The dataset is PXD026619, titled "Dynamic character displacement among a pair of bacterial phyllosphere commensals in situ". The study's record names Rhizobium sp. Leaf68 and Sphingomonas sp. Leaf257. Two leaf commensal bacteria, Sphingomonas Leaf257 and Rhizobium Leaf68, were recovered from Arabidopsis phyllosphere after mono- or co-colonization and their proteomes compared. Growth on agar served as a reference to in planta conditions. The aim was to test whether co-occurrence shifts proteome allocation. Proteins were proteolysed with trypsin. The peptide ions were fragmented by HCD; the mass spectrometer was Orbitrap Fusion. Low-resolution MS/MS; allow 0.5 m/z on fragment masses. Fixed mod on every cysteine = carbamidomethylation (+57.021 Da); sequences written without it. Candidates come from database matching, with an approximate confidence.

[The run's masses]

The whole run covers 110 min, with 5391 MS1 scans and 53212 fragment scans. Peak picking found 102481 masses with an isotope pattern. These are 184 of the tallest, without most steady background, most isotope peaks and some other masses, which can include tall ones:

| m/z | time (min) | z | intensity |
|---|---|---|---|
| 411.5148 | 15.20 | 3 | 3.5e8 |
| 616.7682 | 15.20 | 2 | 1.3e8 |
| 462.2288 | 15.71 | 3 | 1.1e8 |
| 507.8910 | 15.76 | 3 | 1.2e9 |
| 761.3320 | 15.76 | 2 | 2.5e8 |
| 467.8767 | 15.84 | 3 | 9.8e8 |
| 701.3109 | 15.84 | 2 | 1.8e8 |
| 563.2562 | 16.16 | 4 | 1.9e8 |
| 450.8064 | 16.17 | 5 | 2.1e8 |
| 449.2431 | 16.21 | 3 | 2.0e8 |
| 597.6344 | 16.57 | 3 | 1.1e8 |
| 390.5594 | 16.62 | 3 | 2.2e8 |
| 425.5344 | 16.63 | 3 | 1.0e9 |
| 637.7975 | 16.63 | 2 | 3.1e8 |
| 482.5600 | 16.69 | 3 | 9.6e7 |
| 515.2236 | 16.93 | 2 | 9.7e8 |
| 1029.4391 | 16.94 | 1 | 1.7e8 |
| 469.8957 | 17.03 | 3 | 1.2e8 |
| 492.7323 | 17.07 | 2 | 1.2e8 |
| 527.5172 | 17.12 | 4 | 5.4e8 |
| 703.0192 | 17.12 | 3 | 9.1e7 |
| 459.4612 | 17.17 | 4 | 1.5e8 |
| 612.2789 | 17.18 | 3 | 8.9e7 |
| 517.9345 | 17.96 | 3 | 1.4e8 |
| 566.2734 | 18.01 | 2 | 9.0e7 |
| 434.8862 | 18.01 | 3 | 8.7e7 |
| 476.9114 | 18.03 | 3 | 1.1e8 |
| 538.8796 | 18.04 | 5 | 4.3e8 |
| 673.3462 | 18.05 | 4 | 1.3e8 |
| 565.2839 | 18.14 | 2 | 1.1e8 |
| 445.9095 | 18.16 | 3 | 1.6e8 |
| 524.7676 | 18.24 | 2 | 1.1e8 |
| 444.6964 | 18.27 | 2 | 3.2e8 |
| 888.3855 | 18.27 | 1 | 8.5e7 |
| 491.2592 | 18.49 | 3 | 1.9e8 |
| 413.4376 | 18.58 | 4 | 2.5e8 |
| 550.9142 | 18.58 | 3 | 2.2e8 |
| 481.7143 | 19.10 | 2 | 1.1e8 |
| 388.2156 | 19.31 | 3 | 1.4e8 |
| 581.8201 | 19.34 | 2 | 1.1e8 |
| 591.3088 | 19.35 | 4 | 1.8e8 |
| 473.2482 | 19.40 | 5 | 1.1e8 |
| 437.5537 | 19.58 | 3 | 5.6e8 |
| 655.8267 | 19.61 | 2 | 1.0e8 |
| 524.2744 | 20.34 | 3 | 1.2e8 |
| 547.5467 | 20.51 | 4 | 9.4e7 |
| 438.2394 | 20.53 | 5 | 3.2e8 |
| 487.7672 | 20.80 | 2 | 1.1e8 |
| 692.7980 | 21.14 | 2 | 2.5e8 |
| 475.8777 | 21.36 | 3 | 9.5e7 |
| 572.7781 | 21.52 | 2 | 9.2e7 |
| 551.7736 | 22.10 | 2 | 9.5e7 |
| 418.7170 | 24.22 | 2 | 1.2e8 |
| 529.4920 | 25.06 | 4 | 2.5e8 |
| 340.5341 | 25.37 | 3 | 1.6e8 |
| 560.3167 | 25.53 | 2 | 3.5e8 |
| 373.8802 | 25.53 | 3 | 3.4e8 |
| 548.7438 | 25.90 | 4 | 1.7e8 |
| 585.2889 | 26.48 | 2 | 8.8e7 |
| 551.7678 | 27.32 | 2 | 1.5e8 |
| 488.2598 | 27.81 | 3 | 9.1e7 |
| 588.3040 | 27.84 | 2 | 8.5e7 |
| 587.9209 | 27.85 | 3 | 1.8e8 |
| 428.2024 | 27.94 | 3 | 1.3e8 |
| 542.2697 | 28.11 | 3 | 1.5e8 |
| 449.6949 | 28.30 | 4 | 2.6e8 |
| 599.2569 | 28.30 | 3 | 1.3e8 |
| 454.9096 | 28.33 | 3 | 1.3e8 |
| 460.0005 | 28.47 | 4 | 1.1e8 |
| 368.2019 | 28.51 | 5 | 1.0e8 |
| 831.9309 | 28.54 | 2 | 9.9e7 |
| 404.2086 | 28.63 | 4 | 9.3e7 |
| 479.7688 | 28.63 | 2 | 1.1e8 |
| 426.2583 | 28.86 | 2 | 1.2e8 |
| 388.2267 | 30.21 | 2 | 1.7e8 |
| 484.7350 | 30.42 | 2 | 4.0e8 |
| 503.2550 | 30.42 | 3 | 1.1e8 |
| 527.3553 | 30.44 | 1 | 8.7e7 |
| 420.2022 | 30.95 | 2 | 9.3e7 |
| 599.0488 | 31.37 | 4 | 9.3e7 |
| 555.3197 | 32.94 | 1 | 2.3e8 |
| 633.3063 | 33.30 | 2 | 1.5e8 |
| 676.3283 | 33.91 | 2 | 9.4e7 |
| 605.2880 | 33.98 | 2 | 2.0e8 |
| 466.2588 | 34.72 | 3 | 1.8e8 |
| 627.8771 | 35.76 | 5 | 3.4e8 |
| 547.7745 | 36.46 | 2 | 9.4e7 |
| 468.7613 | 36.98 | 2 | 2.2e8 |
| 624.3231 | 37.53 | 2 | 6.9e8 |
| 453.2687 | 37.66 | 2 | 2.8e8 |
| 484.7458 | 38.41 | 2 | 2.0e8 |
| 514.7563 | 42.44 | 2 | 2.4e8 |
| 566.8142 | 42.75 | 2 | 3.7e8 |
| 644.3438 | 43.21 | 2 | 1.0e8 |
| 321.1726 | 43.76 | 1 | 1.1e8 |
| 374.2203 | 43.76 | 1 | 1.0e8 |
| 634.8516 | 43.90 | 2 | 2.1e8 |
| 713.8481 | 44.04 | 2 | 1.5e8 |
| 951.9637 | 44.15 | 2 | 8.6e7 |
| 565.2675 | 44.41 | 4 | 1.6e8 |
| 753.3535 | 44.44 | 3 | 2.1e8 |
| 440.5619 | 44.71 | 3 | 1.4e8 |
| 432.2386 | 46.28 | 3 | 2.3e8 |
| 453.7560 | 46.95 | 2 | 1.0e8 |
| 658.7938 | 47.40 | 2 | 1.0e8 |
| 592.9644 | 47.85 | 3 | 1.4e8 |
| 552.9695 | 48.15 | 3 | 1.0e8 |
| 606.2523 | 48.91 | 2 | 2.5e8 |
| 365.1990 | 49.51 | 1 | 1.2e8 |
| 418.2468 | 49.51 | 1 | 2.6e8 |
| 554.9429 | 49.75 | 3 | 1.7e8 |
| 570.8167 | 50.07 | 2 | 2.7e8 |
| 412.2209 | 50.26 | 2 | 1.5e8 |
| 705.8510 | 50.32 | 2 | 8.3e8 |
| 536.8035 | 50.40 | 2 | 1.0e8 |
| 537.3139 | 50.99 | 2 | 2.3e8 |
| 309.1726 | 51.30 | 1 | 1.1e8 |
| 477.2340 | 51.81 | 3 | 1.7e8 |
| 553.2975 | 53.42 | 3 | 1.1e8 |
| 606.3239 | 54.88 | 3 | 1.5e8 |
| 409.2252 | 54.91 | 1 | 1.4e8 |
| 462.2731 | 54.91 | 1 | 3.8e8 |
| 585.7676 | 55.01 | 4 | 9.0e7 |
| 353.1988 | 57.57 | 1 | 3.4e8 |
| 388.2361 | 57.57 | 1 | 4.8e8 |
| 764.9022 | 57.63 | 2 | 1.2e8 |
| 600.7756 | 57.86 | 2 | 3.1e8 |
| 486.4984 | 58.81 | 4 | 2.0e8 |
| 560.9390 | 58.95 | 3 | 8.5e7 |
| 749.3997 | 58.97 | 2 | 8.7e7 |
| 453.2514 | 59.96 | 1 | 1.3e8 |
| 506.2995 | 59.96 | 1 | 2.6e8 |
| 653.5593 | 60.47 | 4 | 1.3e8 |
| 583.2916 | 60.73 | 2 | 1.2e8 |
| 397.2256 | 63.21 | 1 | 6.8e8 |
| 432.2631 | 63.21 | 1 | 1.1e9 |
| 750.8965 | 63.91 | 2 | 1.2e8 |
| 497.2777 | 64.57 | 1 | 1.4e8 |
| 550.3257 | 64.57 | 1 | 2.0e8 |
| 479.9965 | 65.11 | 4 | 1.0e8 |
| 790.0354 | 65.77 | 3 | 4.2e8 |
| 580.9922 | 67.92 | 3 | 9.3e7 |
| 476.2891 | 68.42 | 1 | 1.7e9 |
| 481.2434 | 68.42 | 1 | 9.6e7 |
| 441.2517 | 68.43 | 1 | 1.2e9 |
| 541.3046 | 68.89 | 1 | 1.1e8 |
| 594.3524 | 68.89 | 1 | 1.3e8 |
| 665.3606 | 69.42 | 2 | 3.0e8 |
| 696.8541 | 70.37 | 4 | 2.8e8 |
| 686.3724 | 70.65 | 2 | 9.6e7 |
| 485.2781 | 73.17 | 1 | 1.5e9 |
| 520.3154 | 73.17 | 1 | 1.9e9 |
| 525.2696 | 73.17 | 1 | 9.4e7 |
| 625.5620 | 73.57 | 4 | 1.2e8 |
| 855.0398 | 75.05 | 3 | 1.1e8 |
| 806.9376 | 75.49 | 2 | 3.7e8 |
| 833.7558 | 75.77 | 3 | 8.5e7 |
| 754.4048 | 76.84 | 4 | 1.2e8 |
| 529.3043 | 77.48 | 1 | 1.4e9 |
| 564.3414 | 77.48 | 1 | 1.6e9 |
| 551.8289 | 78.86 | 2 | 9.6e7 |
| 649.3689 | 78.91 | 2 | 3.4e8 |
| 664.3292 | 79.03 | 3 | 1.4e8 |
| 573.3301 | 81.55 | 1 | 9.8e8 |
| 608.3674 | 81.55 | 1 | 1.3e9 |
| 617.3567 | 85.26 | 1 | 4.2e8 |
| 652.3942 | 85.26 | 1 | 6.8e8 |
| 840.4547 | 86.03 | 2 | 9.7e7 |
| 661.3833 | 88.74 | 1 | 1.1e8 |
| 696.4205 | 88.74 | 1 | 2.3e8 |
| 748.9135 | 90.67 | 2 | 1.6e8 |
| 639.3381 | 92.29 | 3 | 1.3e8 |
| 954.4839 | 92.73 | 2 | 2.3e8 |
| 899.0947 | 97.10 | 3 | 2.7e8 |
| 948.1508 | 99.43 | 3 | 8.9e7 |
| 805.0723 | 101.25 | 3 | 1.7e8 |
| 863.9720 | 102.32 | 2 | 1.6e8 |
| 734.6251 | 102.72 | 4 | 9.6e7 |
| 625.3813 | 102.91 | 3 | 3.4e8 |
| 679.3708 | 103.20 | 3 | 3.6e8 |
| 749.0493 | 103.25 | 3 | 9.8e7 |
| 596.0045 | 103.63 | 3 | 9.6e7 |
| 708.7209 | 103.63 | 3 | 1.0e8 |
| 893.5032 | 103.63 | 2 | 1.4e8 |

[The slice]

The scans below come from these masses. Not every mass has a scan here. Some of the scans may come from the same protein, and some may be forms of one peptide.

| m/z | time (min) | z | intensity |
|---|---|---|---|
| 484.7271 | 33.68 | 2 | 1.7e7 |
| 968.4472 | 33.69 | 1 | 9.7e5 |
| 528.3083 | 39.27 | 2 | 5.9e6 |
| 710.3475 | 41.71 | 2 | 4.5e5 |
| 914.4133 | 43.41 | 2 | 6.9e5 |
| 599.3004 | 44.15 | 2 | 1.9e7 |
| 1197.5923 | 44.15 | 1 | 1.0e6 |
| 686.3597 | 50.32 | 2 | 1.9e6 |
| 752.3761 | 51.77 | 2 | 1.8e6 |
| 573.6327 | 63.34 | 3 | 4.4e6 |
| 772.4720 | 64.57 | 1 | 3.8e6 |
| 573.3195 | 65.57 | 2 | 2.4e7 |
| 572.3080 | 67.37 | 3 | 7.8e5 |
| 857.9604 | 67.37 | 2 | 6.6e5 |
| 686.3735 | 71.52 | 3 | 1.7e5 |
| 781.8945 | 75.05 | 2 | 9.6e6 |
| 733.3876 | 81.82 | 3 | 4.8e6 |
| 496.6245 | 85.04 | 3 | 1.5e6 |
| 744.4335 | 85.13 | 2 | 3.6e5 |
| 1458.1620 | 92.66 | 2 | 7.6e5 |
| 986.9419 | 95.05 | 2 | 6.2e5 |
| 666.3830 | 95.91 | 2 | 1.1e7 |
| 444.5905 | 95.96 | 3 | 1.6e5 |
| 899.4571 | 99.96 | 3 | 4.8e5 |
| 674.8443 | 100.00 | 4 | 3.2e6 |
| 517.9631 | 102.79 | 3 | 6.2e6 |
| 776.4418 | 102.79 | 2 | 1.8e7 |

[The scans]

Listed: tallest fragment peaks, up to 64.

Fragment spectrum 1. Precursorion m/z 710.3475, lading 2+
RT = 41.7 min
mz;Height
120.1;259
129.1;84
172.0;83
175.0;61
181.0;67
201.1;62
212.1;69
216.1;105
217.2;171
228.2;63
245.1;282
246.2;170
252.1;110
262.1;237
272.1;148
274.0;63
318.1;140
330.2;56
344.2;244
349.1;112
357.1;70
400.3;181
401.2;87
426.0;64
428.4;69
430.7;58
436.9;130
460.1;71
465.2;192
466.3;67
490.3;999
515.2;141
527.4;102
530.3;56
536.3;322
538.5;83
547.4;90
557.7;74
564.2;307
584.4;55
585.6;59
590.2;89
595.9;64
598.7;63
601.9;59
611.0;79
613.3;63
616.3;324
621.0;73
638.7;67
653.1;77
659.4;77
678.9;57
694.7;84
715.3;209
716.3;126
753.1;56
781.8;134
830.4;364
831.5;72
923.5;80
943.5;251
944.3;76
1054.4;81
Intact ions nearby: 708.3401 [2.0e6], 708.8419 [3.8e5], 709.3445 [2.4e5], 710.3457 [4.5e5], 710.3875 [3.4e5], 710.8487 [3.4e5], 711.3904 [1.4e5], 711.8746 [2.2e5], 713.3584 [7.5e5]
Peak identities:
y1 +R 175.0
y2 +P 272.1
y3 +Q 400.3
y4 +D 515.2
y5 +T 616.3
y6 +V 715.3
y7 +D 830.4
y8 +L 943.5
y9^2 +Q 536.3
b2 +FN 262.1
b3 +S 349.1
b5 +QL 590.2
y9-17 1054.4
y9-18^2 527.4
b2-17 245.1
b4-17 460.1
y6+i 716.3
y7+i 831.5
Proposed peptide: FNSQLDVTDQPR
Certainty: very strong, 99%
Runners-up: none found
Protein: CDP-diacylglycerol--serine O-phosphatidyltransferase (pssA, A0ABU5LVJ8, Sphingomonas sanguinis)

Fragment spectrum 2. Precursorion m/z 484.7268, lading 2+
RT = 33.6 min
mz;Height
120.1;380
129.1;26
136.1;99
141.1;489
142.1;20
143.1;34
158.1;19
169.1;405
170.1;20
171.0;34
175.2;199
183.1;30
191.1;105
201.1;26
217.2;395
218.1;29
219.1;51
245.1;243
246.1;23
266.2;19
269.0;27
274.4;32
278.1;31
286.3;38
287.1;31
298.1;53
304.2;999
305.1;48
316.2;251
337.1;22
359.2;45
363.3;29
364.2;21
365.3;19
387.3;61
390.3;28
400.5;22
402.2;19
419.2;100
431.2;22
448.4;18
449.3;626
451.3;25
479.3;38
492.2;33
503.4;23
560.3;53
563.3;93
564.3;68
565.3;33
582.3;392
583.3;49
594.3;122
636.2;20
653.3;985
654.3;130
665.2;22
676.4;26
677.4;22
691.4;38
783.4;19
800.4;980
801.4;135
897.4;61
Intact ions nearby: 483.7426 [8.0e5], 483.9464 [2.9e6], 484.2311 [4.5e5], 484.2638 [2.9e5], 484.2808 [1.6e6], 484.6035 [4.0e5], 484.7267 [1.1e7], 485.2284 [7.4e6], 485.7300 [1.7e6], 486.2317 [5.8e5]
Peak identities:
y1 +R 175.2
y2 +E 304.2
y3 +D 419.2
y4 +Y 582.3
y5 +A 653.3
y6 +F 800.4
y7 +P 897.4
y7^2 449.3
b2 +AP 169.1
b3 +F 316.2
b4 +A 387.3
b6 +YD 665.2
y2-18 286.3
y3-17 402.2
y6-17 783.4
b3-18 298.1
a2 141.1
a4 359.2
imm. F 120.1
imm. Y 136.1
y4+i 583.3
y5+i 654.3
y6+i 801.4
Proposed peptide: APFAYDER
Certainty: very strong, 99%
Runners-up: none found
Protein: Glucose-6-phosphate isomerase (pgi, A0ABU5LUE8, Sphingomonas sanguinis)

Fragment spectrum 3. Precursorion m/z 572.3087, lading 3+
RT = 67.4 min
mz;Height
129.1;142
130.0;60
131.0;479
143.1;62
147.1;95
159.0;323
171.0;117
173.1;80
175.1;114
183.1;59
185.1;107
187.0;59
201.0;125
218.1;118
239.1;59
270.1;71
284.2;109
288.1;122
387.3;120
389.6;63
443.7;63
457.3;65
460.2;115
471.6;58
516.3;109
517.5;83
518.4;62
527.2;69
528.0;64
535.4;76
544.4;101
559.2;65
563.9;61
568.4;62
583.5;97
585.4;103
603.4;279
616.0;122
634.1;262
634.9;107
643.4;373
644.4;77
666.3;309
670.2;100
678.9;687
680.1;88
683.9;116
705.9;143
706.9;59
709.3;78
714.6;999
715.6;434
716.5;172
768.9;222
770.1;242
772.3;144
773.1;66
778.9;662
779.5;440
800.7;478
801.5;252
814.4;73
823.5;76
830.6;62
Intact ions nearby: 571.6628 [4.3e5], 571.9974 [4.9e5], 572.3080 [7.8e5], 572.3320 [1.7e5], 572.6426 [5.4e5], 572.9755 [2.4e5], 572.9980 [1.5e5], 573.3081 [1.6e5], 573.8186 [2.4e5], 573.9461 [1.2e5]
Peak identities:
y1 +R 175.1
y3 +LV 387.3
y4 +E 516.3
y5 +S 603.4
y7 +NL 830.6
y12^2 678.9
y13^2 +A 714.6
y14^2 +E 778.9
y15^2 +A 814.4
b2 +SA 159.0
b3 +E 288.1
y5-18 585.4
b3-18 270.1
a2 131.0
y11^2 or b7 643.4
Proposed peptide: SAEAAGRLENLSELVR
Certainty: very strong, 99%
Runners-up: none found
Protein: DNA 3'-5' helicase (N4G62_00860, A0ABU5LKW7, Sphingomonas sanguinis)

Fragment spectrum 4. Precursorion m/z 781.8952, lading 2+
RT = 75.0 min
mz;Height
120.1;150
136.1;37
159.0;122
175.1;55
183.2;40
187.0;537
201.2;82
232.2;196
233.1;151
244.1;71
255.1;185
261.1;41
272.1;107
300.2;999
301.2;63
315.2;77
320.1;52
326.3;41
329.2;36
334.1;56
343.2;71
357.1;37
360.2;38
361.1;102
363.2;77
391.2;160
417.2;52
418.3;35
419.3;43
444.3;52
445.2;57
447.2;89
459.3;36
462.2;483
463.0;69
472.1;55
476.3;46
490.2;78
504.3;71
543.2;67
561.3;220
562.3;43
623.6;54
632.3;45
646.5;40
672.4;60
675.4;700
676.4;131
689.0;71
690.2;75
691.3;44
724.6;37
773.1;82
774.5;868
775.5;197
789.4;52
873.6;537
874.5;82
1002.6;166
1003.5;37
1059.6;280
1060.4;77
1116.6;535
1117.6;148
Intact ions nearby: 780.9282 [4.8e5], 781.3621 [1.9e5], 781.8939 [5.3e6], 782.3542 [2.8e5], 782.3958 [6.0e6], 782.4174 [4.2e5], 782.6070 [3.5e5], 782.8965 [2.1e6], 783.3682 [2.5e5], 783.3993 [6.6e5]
Peak identities:
y1 +R 175.1
y2 +G 232.2
y3 +E 361.1
y4 +T 462.2
y6 +NV 675.4
y7 +V 774.5
y8 +V 873.6
y9 +E 1002.6
y10 +G 1059.6
y11 +G 1116.6
y12^2 +F 632.3
y13^2 +L 689.0
b2 +DA 187.0
b3 +L 300.2
b4 +F 447.2
b5 +G 504.3
b7 +GE 690.2
b8 +V 789.4
y3-18 343.2
y4-18 444.3
y4-17 445.2
b7-18 672.4
a2 159.0
a3 272.1
a4 419.3
a5 476.3
b6 or y5 561.3
prec-18^2 773.1
imm. F 120.1
y4+i 463.0
y6+i 676.4
b7+i 691.3
y7+i 775.5
y8+i 874.5
y9+i 1003.5
y10+i 1060.4
y11+i 1117.6
Proposed peptide: DALFGGEVVNVTEGR
Certainty: very strong, 99%
Runners-up: none found
Protein: Glucose-6-phosphate isomerase (pgi, A0ABU5LUE8, Sphingomonas sanguinis)

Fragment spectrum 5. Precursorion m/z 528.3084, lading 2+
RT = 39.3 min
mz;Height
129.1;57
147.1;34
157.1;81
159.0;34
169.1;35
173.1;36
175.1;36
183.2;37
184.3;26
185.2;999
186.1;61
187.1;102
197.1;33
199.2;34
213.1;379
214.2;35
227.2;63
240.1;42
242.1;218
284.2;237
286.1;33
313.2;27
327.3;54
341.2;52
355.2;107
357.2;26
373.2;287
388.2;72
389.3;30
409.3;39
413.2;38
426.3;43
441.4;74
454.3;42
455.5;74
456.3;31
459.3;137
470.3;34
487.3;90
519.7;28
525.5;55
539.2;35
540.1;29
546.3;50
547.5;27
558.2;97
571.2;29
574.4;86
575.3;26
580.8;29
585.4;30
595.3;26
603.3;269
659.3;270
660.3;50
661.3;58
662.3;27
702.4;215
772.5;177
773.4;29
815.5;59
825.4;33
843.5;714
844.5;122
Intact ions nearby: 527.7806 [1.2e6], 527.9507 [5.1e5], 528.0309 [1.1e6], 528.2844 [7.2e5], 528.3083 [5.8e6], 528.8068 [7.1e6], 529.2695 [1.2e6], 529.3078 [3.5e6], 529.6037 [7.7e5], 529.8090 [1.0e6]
Peak identities:
y1 +K 147.1
y3 +PE 373.2
y4 +N 487.3
y5 +A 558.2
y6 +T 659.3
y7 +L 772.5
y8 +A 843.5
b2 +VI 213.1
b3 +A 284.2
y1-18 129.1
y3-18 355.2
y8-18 825.4
a2 185.2
y6+i 660.3
y7+i 773.4
y8+i 844.5
Proposed peptide: VIALTANPEK
Certainty: very strong, 99%
Runners-up: none found
Protein: Glucose-6-phosphate isomerase (pgi, A0ABU5LUE8, Sphingomonas sanguinis)

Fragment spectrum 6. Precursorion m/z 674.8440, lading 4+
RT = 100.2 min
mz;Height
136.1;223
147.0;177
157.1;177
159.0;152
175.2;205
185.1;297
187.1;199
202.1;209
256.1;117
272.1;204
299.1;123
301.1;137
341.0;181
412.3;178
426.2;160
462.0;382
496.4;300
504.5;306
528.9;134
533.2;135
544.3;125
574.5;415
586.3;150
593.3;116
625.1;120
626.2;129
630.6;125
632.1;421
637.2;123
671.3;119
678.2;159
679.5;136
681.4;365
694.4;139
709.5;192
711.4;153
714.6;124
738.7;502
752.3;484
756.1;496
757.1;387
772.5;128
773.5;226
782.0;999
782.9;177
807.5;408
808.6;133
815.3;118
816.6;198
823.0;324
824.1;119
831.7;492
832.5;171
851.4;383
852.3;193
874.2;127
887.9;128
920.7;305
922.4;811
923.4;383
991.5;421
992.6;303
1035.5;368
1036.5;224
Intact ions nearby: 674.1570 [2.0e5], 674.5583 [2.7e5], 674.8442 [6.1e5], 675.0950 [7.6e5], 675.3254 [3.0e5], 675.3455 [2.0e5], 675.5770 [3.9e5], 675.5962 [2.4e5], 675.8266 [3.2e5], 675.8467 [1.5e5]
Peak identities:
y1 +R 175.2
y6 807.5
y7 +L 920.7
y8 +A 991.5
y8^2 496.4
y10^2 +GV 574.5
y11^2 +D 632.1
y12^2 +V 681.4
y13^2 +N 738.7
y14^2 +S 782.0
y15^2 +V 831.7
y16^2 +I 887.9
b5 637.2
b6 +D 752.3
b7 +V 851.4
b7^2 426.2
b8 +A 922.4
b8^2 462.0
b9 +I 1035.5
y1-18 157.1
b2-18 185.1
imm. Y 136.1
y6+i 808.6
b7+i 852.3
b8+i 923.4
y8+i 992.6
b9+i 1036.5
Proposed peptide: DSDRYDVAIVSNVDGVALEEVFKR
Certainty: very strong, 99%
Runners-up: none found
Protein: Glucose-6-phosphate isomerase (pgi, A0ABU5LUE8, Sphingomonas sanguinis)

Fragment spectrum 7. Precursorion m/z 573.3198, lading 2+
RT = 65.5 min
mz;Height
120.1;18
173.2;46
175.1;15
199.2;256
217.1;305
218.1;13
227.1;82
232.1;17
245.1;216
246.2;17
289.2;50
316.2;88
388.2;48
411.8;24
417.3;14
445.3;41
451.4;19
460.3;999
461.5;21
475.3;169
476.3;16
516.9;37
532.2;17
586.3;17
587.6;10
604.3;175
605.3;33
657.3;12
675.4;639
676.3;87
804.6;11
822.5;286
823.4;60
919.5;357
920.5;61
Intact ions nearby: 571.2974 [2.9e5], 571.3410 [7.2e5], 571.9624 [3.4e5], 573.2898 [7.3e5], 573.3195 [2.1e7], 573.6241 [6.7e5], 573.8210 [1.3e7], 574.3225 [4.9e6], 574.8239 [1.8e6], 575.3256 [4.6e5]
Peak identities:
y1 +R 175.1
y2 +G 232.1
y3 +G 289.2
y4 +V 388.2
y5 +S 475.3
y6 +E 604.3
y7 +A 675.4
y8 +F 822.5
y8^2 411.8
y9 +P 919.5
y9^2 460.3
y10^2 +L 516.9
b2 +IL 227.1
y6-18 586.3
y7-18 657.3
a2 199.2
imm. F 120.1
y5+i 476.3
y6+i 605.3
y7+i 676.3
y8+i 823.4
y9+i 920.5
Proposed peptide: ILPFAESVGGR
Certainty: very strong, 99%
Runners-up: none found
Protein: Glucose-6-phosphate isomerase (pgi, A0ABU5LUE8, Sphingomonas sanguinis)

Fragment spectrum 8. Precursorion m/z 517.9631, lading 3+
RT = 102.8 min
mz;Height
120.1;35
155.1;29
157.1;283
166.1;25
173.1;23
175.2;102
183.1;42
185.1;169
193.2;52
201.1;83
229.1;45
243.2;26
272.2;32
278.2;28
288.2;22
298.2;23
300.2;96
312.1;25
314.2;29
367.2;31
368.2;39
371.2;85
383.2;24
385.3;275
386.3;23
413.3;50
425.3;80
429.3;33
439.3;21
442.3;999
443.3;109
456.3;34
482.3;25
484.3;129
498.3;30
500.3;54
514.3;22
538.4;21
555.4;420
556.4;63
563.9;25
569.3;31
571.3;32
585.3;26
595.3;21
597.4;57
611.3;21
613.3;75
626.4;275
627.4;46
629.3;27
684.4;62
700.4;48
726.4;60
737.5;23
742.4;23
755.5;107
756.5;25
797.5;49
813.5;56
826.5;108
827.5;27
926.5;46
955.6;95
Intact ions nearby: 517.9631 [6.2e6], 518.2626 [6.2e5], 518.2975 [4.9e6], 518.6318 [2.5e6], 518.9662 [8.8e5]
Peak identities:
y1 +R 175.2
y2 +I 288.2
y3 +P 385.3
y4 +G 442.3
y5 +L 555.4
y6 +A 626.4
y7 +E 755.5
y8 +A 826.5
y9 +E 955.6
y13^2 684.4
b2 +AL 185.1
b3 +I 298.2
b4 +D 413.3
b5 +A 484.3
b6 +I 597.4
b7 +E 726.4
b8 +A 797.5
b9 +E 926.5
y3-18 367.2
y3-17 368.2
y5-17 538.4
y7-18 737.5
a2 or y1-18 157.1
y3+i 386.3
y4+i 443.3
y5+i 556.4
y6+i 627.4
y7+i 756.5
y8+i 827.5
Proposed peptide: ALIDAIEAEALGPIR
Certainty: very strong, 99%
Runners-up: none found
Protein: Glucose-6-phosphate isomerase (pgi, A0ABU5LUE8, Sphingomonas sanguinis)

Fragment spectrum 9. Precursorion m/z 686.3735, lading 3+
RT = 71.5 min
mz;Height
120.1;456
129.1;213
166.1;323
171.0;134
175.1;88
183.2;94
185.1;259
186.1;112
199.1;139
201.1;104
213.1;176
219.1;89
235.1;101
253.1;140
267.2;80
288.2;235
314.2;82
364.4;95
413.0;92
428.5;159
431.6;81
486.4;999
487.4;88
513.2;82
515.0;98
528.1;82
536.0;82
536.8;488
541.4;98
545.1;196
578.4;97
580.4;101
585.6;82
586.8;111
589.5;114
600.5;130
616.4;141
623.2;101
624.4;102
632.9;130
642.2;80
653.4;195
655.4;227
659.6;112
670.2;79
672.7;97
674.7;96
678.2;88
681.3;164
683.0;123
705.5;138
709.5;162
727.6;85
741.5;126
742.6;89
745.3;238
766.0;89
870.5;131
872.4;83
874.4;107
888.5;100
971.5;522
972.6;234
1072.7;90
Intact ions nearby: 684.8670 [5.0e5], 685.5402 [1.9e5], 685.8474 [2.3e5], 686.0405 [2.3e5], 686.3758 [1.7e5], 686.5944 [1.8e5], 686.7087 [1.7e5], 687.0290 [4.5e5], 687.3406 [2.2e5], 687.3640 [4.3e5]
Peak identities: none made
Proposed peptide: unidentified

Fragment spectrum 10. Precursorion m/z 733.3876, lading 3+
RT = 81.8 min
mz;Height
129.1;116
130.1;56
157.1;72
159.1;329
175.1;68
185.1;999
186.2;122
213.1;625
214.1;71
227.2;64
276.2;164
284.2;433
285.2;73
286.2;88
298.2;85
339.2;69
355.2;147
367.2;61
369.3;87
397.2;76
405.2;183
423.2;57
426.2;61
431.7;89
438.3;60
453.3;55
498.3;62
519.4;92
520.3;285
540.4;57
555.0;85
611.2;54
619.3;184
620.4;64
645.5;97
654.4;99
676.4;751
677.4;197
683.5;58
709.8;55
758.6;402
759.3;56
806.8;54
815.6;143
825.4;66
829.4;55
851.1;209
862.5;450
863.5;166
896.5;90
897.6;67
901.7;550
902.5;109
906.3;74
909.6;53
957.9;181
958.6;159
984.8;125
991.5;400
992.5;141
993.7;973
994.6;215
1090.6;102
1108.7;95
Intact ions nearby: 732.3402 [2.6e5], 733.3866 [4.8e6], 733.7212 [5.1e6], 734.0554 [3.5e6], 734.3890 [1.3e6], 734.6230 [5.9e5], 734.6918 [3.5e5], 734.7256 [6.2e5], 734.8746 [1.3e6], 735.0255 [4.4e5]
Peak identities:
y1 +R 175.1
y2 +T 276.2
y3 +E 405.2
y4 +D 520.3
y5 +V 619.3
y6 +G 676.4
y7 +W 862.5
y7^2 431.7
y8 +E 991.5
y11^2 +KAV 645.5
y12^2 +E 709.8
y13^2 +P 758.6
y14^2 +N 815.6
y15^2 +A 851.1
y16^2 +T 901.7
y17^2 +L 957.9
y18^2 +A 993.7
b2 +VI 213.1
b3 +A 284.2
b4 +L 397.2
b5 +T 498.3
b7 +AN 683.5
b9 +PE 909.6
b10^2 +K 519.4
b11 +A 1108.7
b11^2 555.0
y1-18 157.1
a2 185.1
a4 369.3
y9 or b11-18 1090.6
imm. W 159.1
y5+i 620.4
y6+i 677.4
y7+i 863.5
y8+i 992.5
Proposed peptide: VIALTANPEKAVEWGVDETR
Certainty: very strong, 99%
Runners-up: none found
Protein: Glucose-6-phosphate isomerase (pgi, A0ABU5LUE8, Sphingomonas sanguinis)

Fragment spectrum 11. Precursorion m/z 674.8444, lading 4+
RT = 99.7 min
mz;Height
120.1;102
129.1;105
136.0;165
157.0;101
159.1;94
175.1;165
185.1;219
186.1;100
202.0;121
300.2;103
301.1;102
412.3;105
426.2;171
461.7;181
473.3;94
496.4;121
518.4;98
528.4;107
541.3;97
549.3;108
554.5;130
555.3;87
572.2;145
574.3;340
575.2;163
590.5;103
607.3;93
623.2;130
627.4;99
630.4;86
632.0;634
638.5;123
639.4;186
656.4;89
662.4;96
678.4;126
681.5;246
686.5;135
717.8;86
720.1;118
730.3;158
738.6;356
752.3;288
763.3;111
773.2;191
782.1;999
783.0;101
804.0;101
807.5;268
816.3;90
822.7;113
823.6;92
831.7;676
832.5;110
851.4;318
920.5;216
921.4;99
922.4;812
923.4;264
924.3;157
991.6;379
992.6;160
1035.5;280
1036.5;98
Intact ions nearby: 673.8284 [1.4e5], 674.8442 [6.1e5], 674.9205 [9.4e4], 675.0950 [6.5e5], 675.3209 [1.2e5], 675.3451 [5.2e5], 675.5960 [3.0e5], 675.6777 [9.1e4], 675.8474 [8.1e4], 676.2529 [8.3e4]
The same precursor as scan 6 and at about the same time. Recurring here: that scan's y8, y8^2, y10^2, y11^2, y12^2, y13^2, y14^2 and y15^2.
Peak identities:
y4 549.3
y5 +E 678.4
y6 +E 807.5
y7 +L 920.5
y8 +A 991.6
y8^2 496.4
y10^2 +GV 574.3
y11^2 +D 632.0
y12^2 +V 681.5
y13^2 +N 738.6
y14^2 +S 782.1
y15^2 +V 831.7
b6 752.3
b7 +V 851.4
b7^2 426.2
b8 +A 922.4
b8^2 461.7
b9 +I 1035.5
b9^2 518.4
b13^2 717.8
b15^2 +DG 804.0
y1 or a2 175.1
imm. F 120.1
imm. Y 136.0
y7+i 921.4
b8+i 923.4
y8+i 992.6
b9+i 1036.5
Proposed peptide: DSDRYDVAIVSNVDGVALEEVFKR
Certainty: very strong, 99%
Runners-up: none found
Protein: Glucose-6-phosphate isomerase (pgi, A0ABU5LUE8, Sphingomonas sanguinis)

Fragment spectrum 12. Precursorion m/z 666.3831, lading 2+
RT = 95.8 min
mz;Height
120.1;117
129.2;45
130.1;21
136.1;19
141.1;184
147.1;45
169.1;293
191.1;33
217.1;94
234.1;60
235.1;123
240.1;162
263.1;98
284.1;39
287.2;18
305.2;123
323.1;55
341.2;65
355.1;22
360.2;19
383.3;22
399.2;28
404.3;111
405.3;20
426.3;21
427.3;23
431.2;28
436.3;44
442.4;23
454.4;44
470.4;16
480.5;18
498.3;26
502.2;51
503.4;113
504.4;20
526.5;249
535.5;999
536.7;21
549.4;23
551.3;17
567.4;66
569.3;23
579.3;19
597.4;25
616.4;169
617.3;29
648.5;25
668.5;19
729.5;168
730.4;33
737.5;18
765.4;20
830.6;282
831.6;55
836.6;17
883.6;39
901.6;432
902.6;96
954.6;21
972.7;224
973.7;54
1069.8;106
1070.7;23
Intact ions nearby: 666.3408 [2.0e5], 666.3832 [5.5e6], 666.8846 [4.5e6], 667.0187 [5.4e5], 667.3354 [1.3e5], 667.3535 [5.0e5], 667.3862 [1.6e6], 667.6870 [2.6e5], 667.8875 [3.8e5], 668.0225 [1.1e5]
Peak identities:
y1 +K 147.1
y2 +S 234.1
y3 +A 305.2
y4 +V 404.3
y5 +V 503.4
y6 +L 616.4
y7 +L 729.5
y8 +T 830.6
y9 +A 901.6
y10 +A 972.7
y11 +P 1069.8
y11^2 535.5
b2 +FD 263.1
b3 +P 360.2
b4 +A 431.2
b5 +A 502.2
y1-18 129.2
y2-17 217.1
y3-18 287.2
y9-18 883.6
y10-18 954.6
y11-18^2 526.5
a2 235.1
y4+i 405.3
y5+i 504.4
y6+i 617.3
y7+i 730.4
y8+i 831.6
y9+i 902.6
y10+i 973.7
Proposed peptide: FDPAATLLVVASK
Certainty: very strong, 99%
Runners-up: none found
Protein: Glucose-6-phosphate isomerase (pgi, A0ABU5LUE8, Sphingomonas sanguinis)

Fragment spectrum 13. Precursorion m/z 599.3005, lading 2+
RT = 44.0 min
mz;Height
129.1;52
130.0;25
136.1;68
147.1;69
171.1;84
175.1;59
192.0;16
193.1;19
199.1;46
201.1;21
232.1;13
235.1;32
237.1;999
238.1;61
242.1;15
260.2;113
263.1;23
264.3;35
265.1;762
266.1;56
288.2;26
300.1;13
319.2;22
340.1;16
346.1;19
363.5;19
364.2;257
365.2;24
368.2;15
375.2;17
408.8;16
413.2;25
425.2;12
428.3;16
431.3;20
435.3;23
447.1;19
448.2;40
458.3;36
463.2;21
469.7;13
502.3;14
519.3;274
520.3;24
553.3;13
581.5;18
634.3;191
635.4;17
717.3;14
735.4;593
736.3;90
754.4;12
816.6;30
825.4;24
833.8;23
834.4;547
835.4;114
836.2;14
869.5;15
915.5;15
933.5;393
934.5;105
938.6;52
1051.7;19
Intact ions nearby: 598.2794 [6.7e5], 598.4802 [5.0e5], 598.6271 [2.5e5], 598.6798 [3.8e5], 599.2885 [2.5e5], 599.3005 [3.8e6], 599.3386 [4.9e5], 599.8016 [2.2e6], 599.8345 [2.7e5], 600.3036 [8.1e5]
Peak identities:
y1 +R 175.1
y2 +I 288.2
y3 +C 448.2
y4 +A 519.3
y5 +D 634.3
y6 +T 735.4
y7 +V 834.4
y8 +V 933.5
b2 +TY 265.1
b3 +V 364.2
b4 +V 463.2
y3-17 431.3
y7-18 816.6
y8-18^2 458.3
a2 237.1
a4 435.3
imm. Y 136.1
b3+i 365.2
y4+i 520.3
y5+i 635.4
y6+i 736.3
y7+i 835.4
y8+i 934.5
Proposed peptide: TYVVTDACIR
Certainty: very strong, 99%
Runners-up: none found
Protein: Ferredoxin (HKX05_11415, A0A147IIU0, Sphingomonas sanguinis)

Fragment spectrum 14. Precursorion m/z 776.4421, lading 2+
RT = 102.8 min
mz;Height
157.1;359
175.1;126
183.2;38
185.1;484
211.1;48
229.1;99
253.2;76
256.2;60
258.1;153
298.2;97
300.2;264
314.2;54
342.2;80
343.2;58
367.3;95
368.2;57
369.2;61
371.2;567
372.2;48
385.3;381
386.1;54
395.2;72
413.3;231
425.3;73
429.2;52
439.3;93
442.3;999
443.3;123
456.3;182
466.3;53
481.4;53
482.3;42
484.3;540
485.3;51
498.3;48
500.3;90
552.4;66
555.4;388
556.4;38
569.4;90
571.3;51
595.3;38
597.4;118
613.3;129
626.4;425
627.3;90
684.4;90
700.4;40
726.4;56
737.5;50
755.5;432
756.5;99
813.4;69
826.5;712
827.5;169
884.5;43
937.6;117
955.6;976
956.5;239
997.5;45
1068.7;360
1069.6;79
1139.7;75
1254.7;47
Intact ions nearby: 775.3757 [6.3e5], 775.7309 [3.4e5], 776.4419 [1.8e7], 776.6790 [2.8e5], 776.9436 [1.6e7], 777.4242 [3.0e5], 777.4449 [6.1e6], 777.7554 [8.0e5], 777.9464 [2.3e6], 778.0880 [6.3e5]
Same neutral mass as scan 8, in a different charge state and at about the same time. Shared peaks include scan 8's y3, y4, y5, y6, y7, y8, y9 and y13^2.
Peak identities:
y1 +R 175.1
y3 +PI 385.3
y4 +G 442.3
y5 +L 555.4
y6 +A 626.4
y7 +E 755.5
y8 +A 826.5
y9 +E 955.6
y10 +I 1068.7
y12 +DA 1254.7
y13^2 +I 684.4
b2 +AL 185.1
b3 +I 298.2
b4 +D 413.3
b5 +A 484.3
b6 +I 597.4
b7 +E 726.4
b10 +AEA 997.5
y3-18 367.3
y4-17 425.3
y7-18 737.5
y9-18 937.6
b4-18 395.2
b5-18 466.3
a2 157.1
a5 456.3
a6 569.4
y3+i 386.1
y4+i 443.3
b5+i 485.3
y5+i 556.4
y6+i 627.3
y7+i 756.5
y8+i 827.5
y9+i 956.5
y10+i 1069.6
Proposed peptide: ALIDAIEAEALGPIR
Certainty: very strong, 99%
Runners-up: none found
Protein: Glucose-6-phosphate isomerase (pgi, A0ABU5LUE8, Sphingomonas sanguinis)

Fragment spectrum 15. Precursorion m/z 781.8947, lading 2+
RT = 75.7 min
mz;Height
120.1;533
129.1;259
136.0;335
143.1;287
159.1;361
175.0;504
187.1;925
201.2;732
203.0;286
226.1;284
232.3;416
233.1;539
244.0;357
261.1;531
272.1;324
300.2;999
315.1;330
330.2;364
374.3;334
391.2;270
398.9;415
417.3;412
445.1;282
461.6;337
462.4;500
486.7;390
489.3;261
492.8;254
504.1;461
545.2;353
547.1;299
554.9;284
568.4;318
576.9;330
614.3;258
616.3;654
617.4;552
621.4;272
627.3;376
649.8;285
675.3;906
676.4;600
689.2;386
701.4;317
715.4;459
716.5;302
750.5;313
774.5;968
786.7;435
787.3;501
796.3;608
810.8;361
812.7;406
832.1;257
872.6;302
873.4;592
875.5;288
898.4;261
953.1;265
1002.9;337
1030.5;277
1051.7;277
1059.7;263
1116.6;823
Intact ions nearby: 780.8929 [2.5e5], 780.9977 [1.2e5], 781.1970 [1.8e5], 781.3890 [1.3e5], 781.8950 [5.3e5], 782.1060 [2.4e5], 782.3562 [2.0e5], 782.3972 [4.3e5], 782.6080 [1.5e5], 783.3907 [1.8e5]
The same precursor as scan 4. The peaks in common include scan 4's y2, y4, y6, y7, y8, y10, y11 and y13^2.
Peak identities:
y1 +R 175.0
y2 +G 232.3
y4 +TE 462.4
y6 +NV 675.3
y7 +V 774.5
y8 +V 873.4
y10 +GE 1059.7
y11 +G 1116.6
y13^2 +LF 689.2
b2 +DA 187.1
b3 +L 300.2
b5 +FG 504.1
y4-17 445.1
y9-18^2 492.8
a2 159.1
a3 272.1
imm. F 120.1
Proposed peptide: DALFGGEVVNVTEGR
Certainty: very strong, 99%
Runners-up: none found
Protein: Glucose-6-phosphate isomerase (pgi, A0ABU5LUE8, Sphingomonas sanguinis)

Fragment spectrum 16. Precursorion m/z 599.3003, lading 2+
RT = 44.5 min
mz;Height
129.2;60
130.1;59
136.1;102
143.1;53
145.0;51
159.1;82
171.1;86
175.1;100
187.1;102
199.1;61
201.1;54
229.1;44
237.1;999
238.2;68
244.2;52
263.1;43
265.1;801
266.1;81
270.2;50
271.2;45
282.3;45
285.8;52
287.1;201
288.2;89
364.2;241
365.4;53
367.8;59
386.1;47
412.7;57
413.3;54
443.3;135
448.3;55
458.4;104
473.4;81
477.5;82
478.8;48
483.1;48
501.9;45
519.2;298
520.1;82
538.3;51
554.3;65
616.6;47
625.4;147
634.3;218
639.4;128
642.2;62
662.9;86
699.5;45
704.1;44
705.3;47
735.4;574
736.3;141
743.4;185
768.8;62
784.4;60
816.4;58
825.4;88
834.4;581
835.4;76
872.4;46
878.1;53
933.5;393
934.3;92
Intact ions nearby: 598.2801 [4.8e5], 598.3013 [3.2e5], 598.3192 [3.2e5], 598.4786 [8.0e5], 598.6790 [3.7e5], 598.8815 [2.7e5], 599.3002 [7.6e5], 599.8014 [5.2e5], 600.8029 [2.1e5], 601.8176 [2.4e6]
The same precursor as scan 13 and at about the same time. The peaks in common include scan 13's y1, y2, y3, y4, y5, y6, y7 and y8.
Peak identities:
y1 +R 175.1
y2 +I 288.2
y3 +C 448.3
y4 +A 519.2
y5 +D 634.3
y6 +T 735.4
y7 +V 834.4
y8 +V 933.5
b2 +TY 265.1
b3 +V 364.2
y2-18 270.2
y7-18 816.4
y8-18^2 458.4
a2 237.1
imm. Y 136.1
y4+i 520.1
y6+i 736.3
y7+i 835.4
y8+i 934.3
Proposed peptide: TYVVTDACIR
Certainty: very strong, 99%
Runners-up: none found
Protein: Ferredoxin (HKX05_11415, A0A147IIU0, Sphingomonas sanguinis)

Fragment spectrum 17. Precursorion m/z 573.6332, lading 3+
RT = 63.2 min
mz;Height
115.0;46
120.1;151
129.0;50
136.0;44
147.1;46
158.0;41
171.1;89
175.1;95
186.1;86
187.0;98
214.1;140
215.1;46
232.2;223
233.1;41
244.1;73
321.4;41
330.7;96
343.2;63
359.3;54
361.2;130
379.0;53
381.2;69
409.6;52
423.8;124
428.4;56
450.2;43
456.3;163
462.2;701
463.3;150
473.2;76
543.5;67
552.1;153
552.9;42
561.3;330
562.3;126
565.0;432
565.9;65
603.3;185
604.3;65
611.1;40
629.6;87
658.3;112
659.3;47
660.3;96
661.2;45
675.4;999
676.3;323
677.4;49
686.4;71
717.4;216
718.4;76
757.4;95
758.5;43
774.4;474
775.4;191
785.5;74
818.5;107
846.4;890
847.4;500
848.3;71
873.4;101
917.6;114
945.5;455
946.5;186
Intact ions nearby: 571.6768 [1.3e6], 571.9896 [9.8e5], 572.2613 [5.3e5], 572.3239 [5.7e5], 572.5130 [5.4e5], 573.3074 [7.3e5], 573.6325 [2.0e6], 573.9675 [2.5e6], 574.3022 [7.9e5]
Against scan 4, this peptide measures about 156.10 Da heavier. The peaks in common include that scan's y1, y2, y3, y4, y6, y7 and y8. Moved by the same mass: scan 4's b3 to 456.3 (b4 here), b4 to 603.3 (b5 here), b5 to 660.3 (b6 here), b7 to 846.4 (b8 here), b8 to 945.5 (b9 here).
Peak identities:
y1 +R 175.1
y2 +G 232.2
y3 +E 361.2
y4 +T 462.2
y5 +V 561.3
y6 +N 675.4
y7 +V 774.4
y8 +V 873.4
b4 456.3
b5 +F 603.3
b6 +G 660.3
b6^2 330.7
b7 +G 717.4
b7^2 359.3
b8 +E 846.4
b8^2 423.8
b9 +V 945.5
b9^2 473.2
b12^2 +VNV 629.6
y1-17 158.0
y2-18 214.1
y6-17 658.3
y7-17 757.4
a1 129.0
a2 244.1
imm. F 120.1
y4+i 463.3
y5+i 562.3
b5+i 604.3
y6-17+i 659.3
b6+i 661.2
y6+i 676.3
b7+i 718.4
y7-17+i 758.5
y7+i 775.4
b8+i 847.4
b9+i 946.5
Proposed peptide: RDALFGGEVVNVTEGR
Certainty: very strong, 99%
Runners-up: none found
Protein: Glucose-6-phosphate isomerase (pgi, A0ABU5LUE8, Sphingomonas sanguinis)

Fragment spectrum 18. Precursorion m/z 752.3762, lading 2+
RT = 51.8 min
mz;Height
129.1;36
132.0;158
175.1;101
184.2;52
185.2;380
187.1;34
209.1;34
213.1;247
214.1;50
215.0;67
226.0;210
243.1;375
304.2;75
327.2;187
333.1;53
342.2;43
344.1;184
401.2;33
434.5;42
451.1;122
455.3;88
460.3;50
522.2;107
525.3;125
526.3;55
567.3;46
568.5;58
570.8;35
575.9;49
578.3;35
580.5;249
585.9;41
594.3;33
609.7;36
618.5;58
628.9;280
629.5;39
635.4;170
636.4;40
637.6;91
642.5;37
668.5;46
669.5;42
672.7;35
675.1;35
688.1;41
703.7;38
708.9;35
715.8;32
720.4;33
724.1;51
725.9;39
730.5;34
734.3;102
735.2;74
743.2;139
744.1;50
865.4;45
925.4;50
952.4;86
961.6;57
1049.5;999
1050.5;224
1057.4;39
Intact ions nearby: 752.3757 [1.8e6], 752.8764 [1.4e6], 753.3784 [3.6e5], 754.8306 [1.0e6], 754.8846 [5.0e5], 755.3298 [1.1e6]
Peak identities:
y1 +R 175.1
y2 +E 304.2
y3 +F 451.1
y4 +A 522.2
y5 +L 635.4
y7 +DD 865.4
y8 +S 952.4
y9 +P 1049.5
y9^2 525.3
b2 +IV 213.1
b3 +N 327.2
b4 +Q 455.3
y10-18^2 580.5
a2 185.2
prec-18^2 743.2
y5+i 636.4
y9+i 1050.5
Proposed peptide: IVNQPSDDLAFER
Certainty: very strong, 99%
Runners-up: none found
Protein: DNA 3'-5' helicase (N4G62_00860, A0ABU5LKW7, Sphingomonas sanguinis)

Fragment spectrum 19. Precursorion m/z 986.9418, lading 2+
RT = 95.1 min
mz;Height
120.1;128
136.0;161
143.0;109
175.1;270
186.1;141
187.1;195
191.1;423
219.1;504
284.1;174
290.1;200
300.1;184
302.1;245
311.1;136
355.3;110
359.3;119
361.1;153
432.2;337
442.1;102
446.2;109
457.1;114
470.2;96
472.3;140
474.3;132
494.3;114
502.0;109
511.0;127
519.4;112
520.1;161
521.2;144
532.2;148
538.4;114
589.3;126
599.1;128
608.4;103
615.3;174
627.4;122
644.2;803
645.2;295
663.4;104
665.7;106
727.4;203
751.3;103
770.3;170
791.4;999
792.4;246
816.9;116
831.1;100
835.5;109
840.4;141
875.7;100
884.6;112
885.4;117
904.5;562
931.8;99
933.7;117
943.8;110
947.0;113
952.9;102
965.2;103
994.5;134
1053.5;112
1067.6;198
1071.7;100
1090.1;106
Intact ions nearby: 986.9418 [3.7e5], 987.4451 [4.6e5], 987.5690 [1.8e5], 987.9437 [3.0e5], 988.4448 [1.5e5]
Peak identities:
y1 +R 175.1
y3 +AD 361.1
y4 +A 432.2
y6 +PD 644.2
y7 +F 791.4
y8 +I 904.5
y13^2 727.4
b2 +AF 219.1
b5 +ADD 520.1
b6-18 599.1
a2 191.1
y2 or b3 290.1
imm. F 120.1
imm. Y 136.0
y6+i 645.2
y7+i 792.4
Proposed peptide: AFADDPAMSYIFPDAADR
Certainty: very strong, 99%
Runners-up: none found
Protein: GNAT family N-acetyltransferase (N4G62_11225, A0ABU5LRN2, Sphingomonas sanguinis)

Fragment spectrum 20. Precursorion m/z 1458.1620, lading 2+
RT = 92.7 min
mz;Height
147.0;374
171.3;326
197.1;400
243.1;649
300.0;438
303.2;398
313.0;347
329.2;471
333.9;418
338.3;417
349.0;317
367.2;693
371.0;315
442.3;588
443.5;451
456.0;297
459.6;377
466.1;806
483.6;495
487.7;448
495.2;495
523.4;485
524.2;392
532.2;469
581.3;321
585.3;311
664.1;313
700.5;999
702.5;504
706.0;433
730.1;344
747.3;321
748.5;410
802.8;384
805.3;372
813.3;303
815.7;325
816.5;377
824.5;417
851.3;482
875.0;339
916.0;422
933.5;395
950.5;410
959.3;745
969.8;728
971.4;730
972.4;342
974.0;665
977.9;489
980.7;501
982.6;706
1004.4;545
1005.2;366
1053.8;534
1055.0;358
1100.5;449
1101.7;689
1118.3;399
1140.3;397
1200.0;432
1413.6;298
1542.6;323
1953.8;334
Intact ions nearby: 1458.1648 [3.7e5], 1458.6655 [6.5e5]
Peak identities: none made
Proposed peptide: unidentified

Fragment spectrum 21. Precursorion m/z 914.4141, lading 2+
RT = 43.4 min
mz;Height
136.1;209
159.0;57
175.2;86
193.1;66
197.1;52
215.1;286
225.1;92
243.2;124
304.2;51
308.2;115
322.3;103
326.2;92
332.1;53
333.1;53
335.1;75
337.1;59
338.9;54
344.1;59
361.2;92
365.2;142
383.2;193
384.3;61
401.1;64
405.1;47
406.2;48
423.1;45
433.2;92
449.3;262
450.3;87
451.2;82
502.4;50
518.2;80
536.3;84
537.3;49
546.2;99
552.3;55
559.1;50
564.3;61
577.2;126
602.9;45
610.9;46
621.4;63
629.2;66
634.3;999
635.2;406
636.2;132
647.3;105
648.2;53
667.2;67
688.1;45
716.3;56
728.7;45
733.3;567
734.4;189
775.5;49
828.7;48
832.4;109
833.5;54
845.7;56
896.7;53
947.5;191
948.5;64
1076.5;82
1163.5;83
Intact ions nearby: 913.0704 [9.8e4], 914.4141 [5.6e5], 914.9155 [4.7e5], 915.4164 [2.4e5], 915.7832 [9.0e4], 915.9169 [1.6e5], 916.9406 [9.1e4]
Peak identities:
y1 +R 175.2
y2 +C 335.1
y3 +N 449.3
y4 +Q 577.2
y5 +G 634.3
y6 +V 733.3
y7 +V 832.4
y8 +D 947.5
y9 +E 1076.5
y10 +S 1163.5
b2 +EL 243.2
b4 +TG 401.1
b5 +Y 564.3
y6-17 716.3
b2-18 225.1
b3-18 326.2
b4-18 383.2
b5-18 546.2
b6-18 647.3
a2 215.1
a5 536.3
imm. Y 136.1
y3+i 450.3
y5+i 635.2
b6-18+i 648.2
y7+i 833.5
y8+i 948.5
Proposed peptide: ELTGYTSEDVVGQNCR
Certainty: very strong, 99%
Runners-up: none found
Protein: PAS domain-containing protein (N4G62_18265, A0ABU5LW94, Sphingomonas sanguinis)

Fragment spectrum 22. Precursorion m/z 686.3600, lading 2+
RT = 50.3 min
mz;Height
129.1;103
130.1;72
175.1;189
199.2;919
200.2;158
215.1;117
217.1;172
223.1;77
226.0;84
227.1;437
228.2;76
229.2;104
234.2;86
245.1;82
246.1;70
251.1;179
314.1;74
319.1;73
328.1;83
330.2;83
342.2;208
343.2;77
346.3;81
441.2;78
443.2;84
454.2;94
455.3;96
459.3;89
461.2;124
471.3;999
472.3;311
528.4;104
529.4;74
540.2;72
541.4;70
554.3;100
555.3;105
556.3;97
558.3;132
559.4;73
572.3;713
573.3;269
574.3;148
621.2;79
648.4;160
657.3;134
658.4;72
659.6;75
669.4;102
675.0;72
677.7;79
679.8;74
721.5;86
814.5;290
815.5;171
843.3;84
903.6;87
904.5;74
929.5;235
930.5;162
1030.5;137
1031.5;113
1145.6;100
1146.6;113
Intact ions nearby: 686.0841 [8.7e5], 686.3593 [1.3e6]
Peak identities:
y1 +R 175.1
y2 +A 246.1
y4 +PQ 471.3
y5 +T 572.3
y7 +EL 814.5
y8 +D 929.5
y9 +T 1030.5
y10 +D 1145.6
b2 +IL 227.1
b3 +D 342.2
b4 +T 443.2
b5 +D 558.3
y2-17 229.2
y4-17 454.2
y5-18 554.3
y5-17 555.3
b5-18 540.2
b6-18 669.4
a2 199.2
a3 314.1
y4+i 472.3
y5+i 573.3
y7+i 815.5
y8+i 930.5
y9+i 1031.5
Proposed peptide: ILDTDELTPQAR
Certainty: very strong, 99%
Runners-up: none found
Protein: DNA 3'-5' helicase (N4G62_00860, A0ABU5LKW7, Sphingomonas sanguinis)

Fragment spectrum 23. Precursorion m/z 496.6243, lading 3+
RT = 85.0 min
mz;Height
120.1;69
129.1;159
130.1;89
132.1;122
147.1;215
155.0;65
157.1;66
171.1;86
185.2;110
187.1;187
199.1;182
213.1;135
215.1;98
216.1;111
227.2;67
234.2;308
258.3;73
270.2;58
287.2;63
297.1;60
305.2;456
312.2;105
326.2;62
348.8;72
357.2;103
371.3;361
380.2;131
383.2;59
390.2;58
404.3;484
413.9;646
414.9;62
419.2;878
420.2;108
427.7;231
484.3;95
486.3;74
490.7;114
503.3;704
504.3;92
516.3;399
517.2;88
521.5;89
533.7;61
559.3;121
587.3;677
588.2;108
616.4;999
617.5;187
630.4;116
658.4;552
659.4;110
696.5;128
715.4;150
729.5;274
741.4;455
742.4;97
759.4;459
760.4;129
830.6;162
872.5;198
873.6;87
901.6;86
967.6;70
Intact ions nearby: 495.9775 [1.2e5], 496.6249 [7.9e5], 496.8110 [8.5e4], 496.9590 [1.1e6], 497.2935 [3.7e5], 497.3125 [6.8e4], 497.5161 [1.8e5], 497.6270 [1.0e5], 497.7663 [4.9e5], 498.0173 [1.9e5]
Compared with scan 12, this peptide measures about 156.10 Da heavier. The peaks in common include scan 12's y2, y3, y4, y5, y6, y7, y8 and y9. Shifted by that mass: scan 12's b2 to 419.2 (b3 here), b3 to 516.3 (b4 here), b4 to 587.3 (b5 here), b5 to 658.4 (b6 here).
Peak identities:
y1 +K 147.1
y2 +S 234.2
y3 +A 305.2
y4 +V 404.3
y5 +V 503.3
y6 +L 616.4
y7 +L 729.5
y8 +T 830.6
y9 +A 901.6
b3 +RFD 419.2
b4 +P 516.3
b5 +A 587.3
b6 +A 658.4
b7 +T 759.4
b7^2 380.2
b8 +L 872.5
y2-18 216.1
y5-17 486.3
b7-18 741.4
b7-18^2 371.3
b8-18^2 427.7
b9-18 967.6
b9-18^2 484.3
a5 559.3
a6 630.4
y1-18 or a1 129.1
prec-18^3 490.7
imm. F 120.1
b3+i 420.2
y5+i 504.3
b4+i 517.2
b5+i 588.2
y6+i 617.5
b6+i 659.4
b7-18+i 742.4
b7+i 760.4
b8+i 873.6
Proposed peptide: RFDPAATLLVVASK
Certainty: very strong, 99%
Runners-up: none found
Protein: Glucose-6-phosphate isomerase (pgi, A0ABU5LUE8, Sphingomonas sanguinis)

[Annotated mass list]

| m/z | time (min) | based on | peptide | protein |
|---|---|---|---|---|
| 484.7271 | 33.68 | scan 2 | APFAYDER | pgi |
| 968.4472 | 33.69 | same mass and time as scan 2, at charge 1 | APFAYDER | pgi |
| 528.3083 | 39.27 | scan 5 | VIALTANPEK | pgi |
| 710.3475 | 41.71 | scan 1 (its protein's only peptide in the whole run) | FNSQLDVTDQPR | pssA (rests on one peptide) |
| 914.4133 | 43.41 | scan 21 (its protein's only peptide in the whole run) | ELTGYTSEDVVGQNCR | PAS domain-containing protein (A0ABU5LW94) (rests on one peptide) |
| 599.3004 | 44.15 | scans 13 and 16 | TYVVTDACIR | Ferredoxin (A0A147IIU0) |
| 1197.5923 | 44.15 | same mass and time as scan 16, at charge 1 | TYVVTDACIR | Ferredoxin (A0A147IIU0) |
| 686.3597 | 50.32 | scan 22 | ILDTDELTPQAR | DNA 3'-5' helicase (A0ABU5LKW7) |
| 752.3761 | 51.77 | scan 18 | IVNQPSDDLAFER | DNA 3'-5' helicase (A0ABU5LKW7) |
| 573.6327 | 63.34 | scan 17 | RDALFGGEVVNVTEGR | pgi |
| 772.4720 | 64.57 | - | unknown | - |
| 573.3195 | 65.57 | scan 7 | ILPFAESVGGR | pgi |
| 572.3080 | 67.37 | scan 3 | SAEAAGRLENLSELVR | DNA 3'-5' helicase (A0ABU5LKW7) |
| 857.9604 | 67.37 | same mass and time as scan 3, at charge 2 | SAEAAGRLENLSELVR | DNA 3'-5' helicase (A0ABU5LKW7) |
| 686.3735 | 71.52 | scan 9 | unknown | - |
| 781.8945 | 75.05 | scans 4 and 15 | DALFGGEVVNVTEGR | pgi |
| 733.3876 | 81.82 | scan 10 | VIALTANPEKAVEWGVDETR | pgi |
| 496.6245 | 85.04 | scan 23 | RFDPAATLLVVASK | pgi |
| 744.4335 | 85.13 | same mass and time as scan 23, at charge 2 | RFDPAATLLVVASK | pgi |
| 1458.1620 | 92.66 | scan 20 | unknown | - |
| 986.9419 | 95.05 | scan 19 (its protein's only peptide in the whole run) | AFADDPAMSYIFPDAADR | GNAT family N-acetyltransferase (A0ABU5LRN2) (rests on one peptide) |
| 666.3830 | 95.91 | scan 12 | FDPAATLLVVASK | pgi |
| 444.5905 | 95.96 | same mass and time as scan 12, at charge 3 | FDPAATLLVVASK | pgi |
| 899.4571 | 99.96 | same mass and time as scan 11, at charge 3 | DSDRYDVAIVSNVDGVALEEVFKR | pgi |
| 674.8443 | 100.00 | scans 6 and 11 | DSDRYDVAIVSNVDGVALEEVFKR | pgi |
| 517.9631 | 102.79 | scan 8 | ALIDAIEAEALGPIR | pgi |
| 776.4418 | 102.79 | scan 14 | ALIDAIEAEALGPIR | pgi |

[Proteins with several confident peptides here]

- Scans 2, 4, 5, 6, 7, 8, 10, 11, 12, 14, 15, 17 and 23: 10 peptides of Glucose-6-phosphate isomerase (pgi, A0ABU5LUE8, Sphingomonas sanguinis). These scans cover residues 67-82, 110-124, 148-184, 214-244 and 308-315 of its 497 residues.
- Scans 3, 18 and 22: 3 peptides of DNA 3'-5' helicase (N4G62_00860, A0ABU5LKW7, Sphingomonas sanguinis). These scans cover residues 411-423, 458-469 and 513-528 of its 763 residues.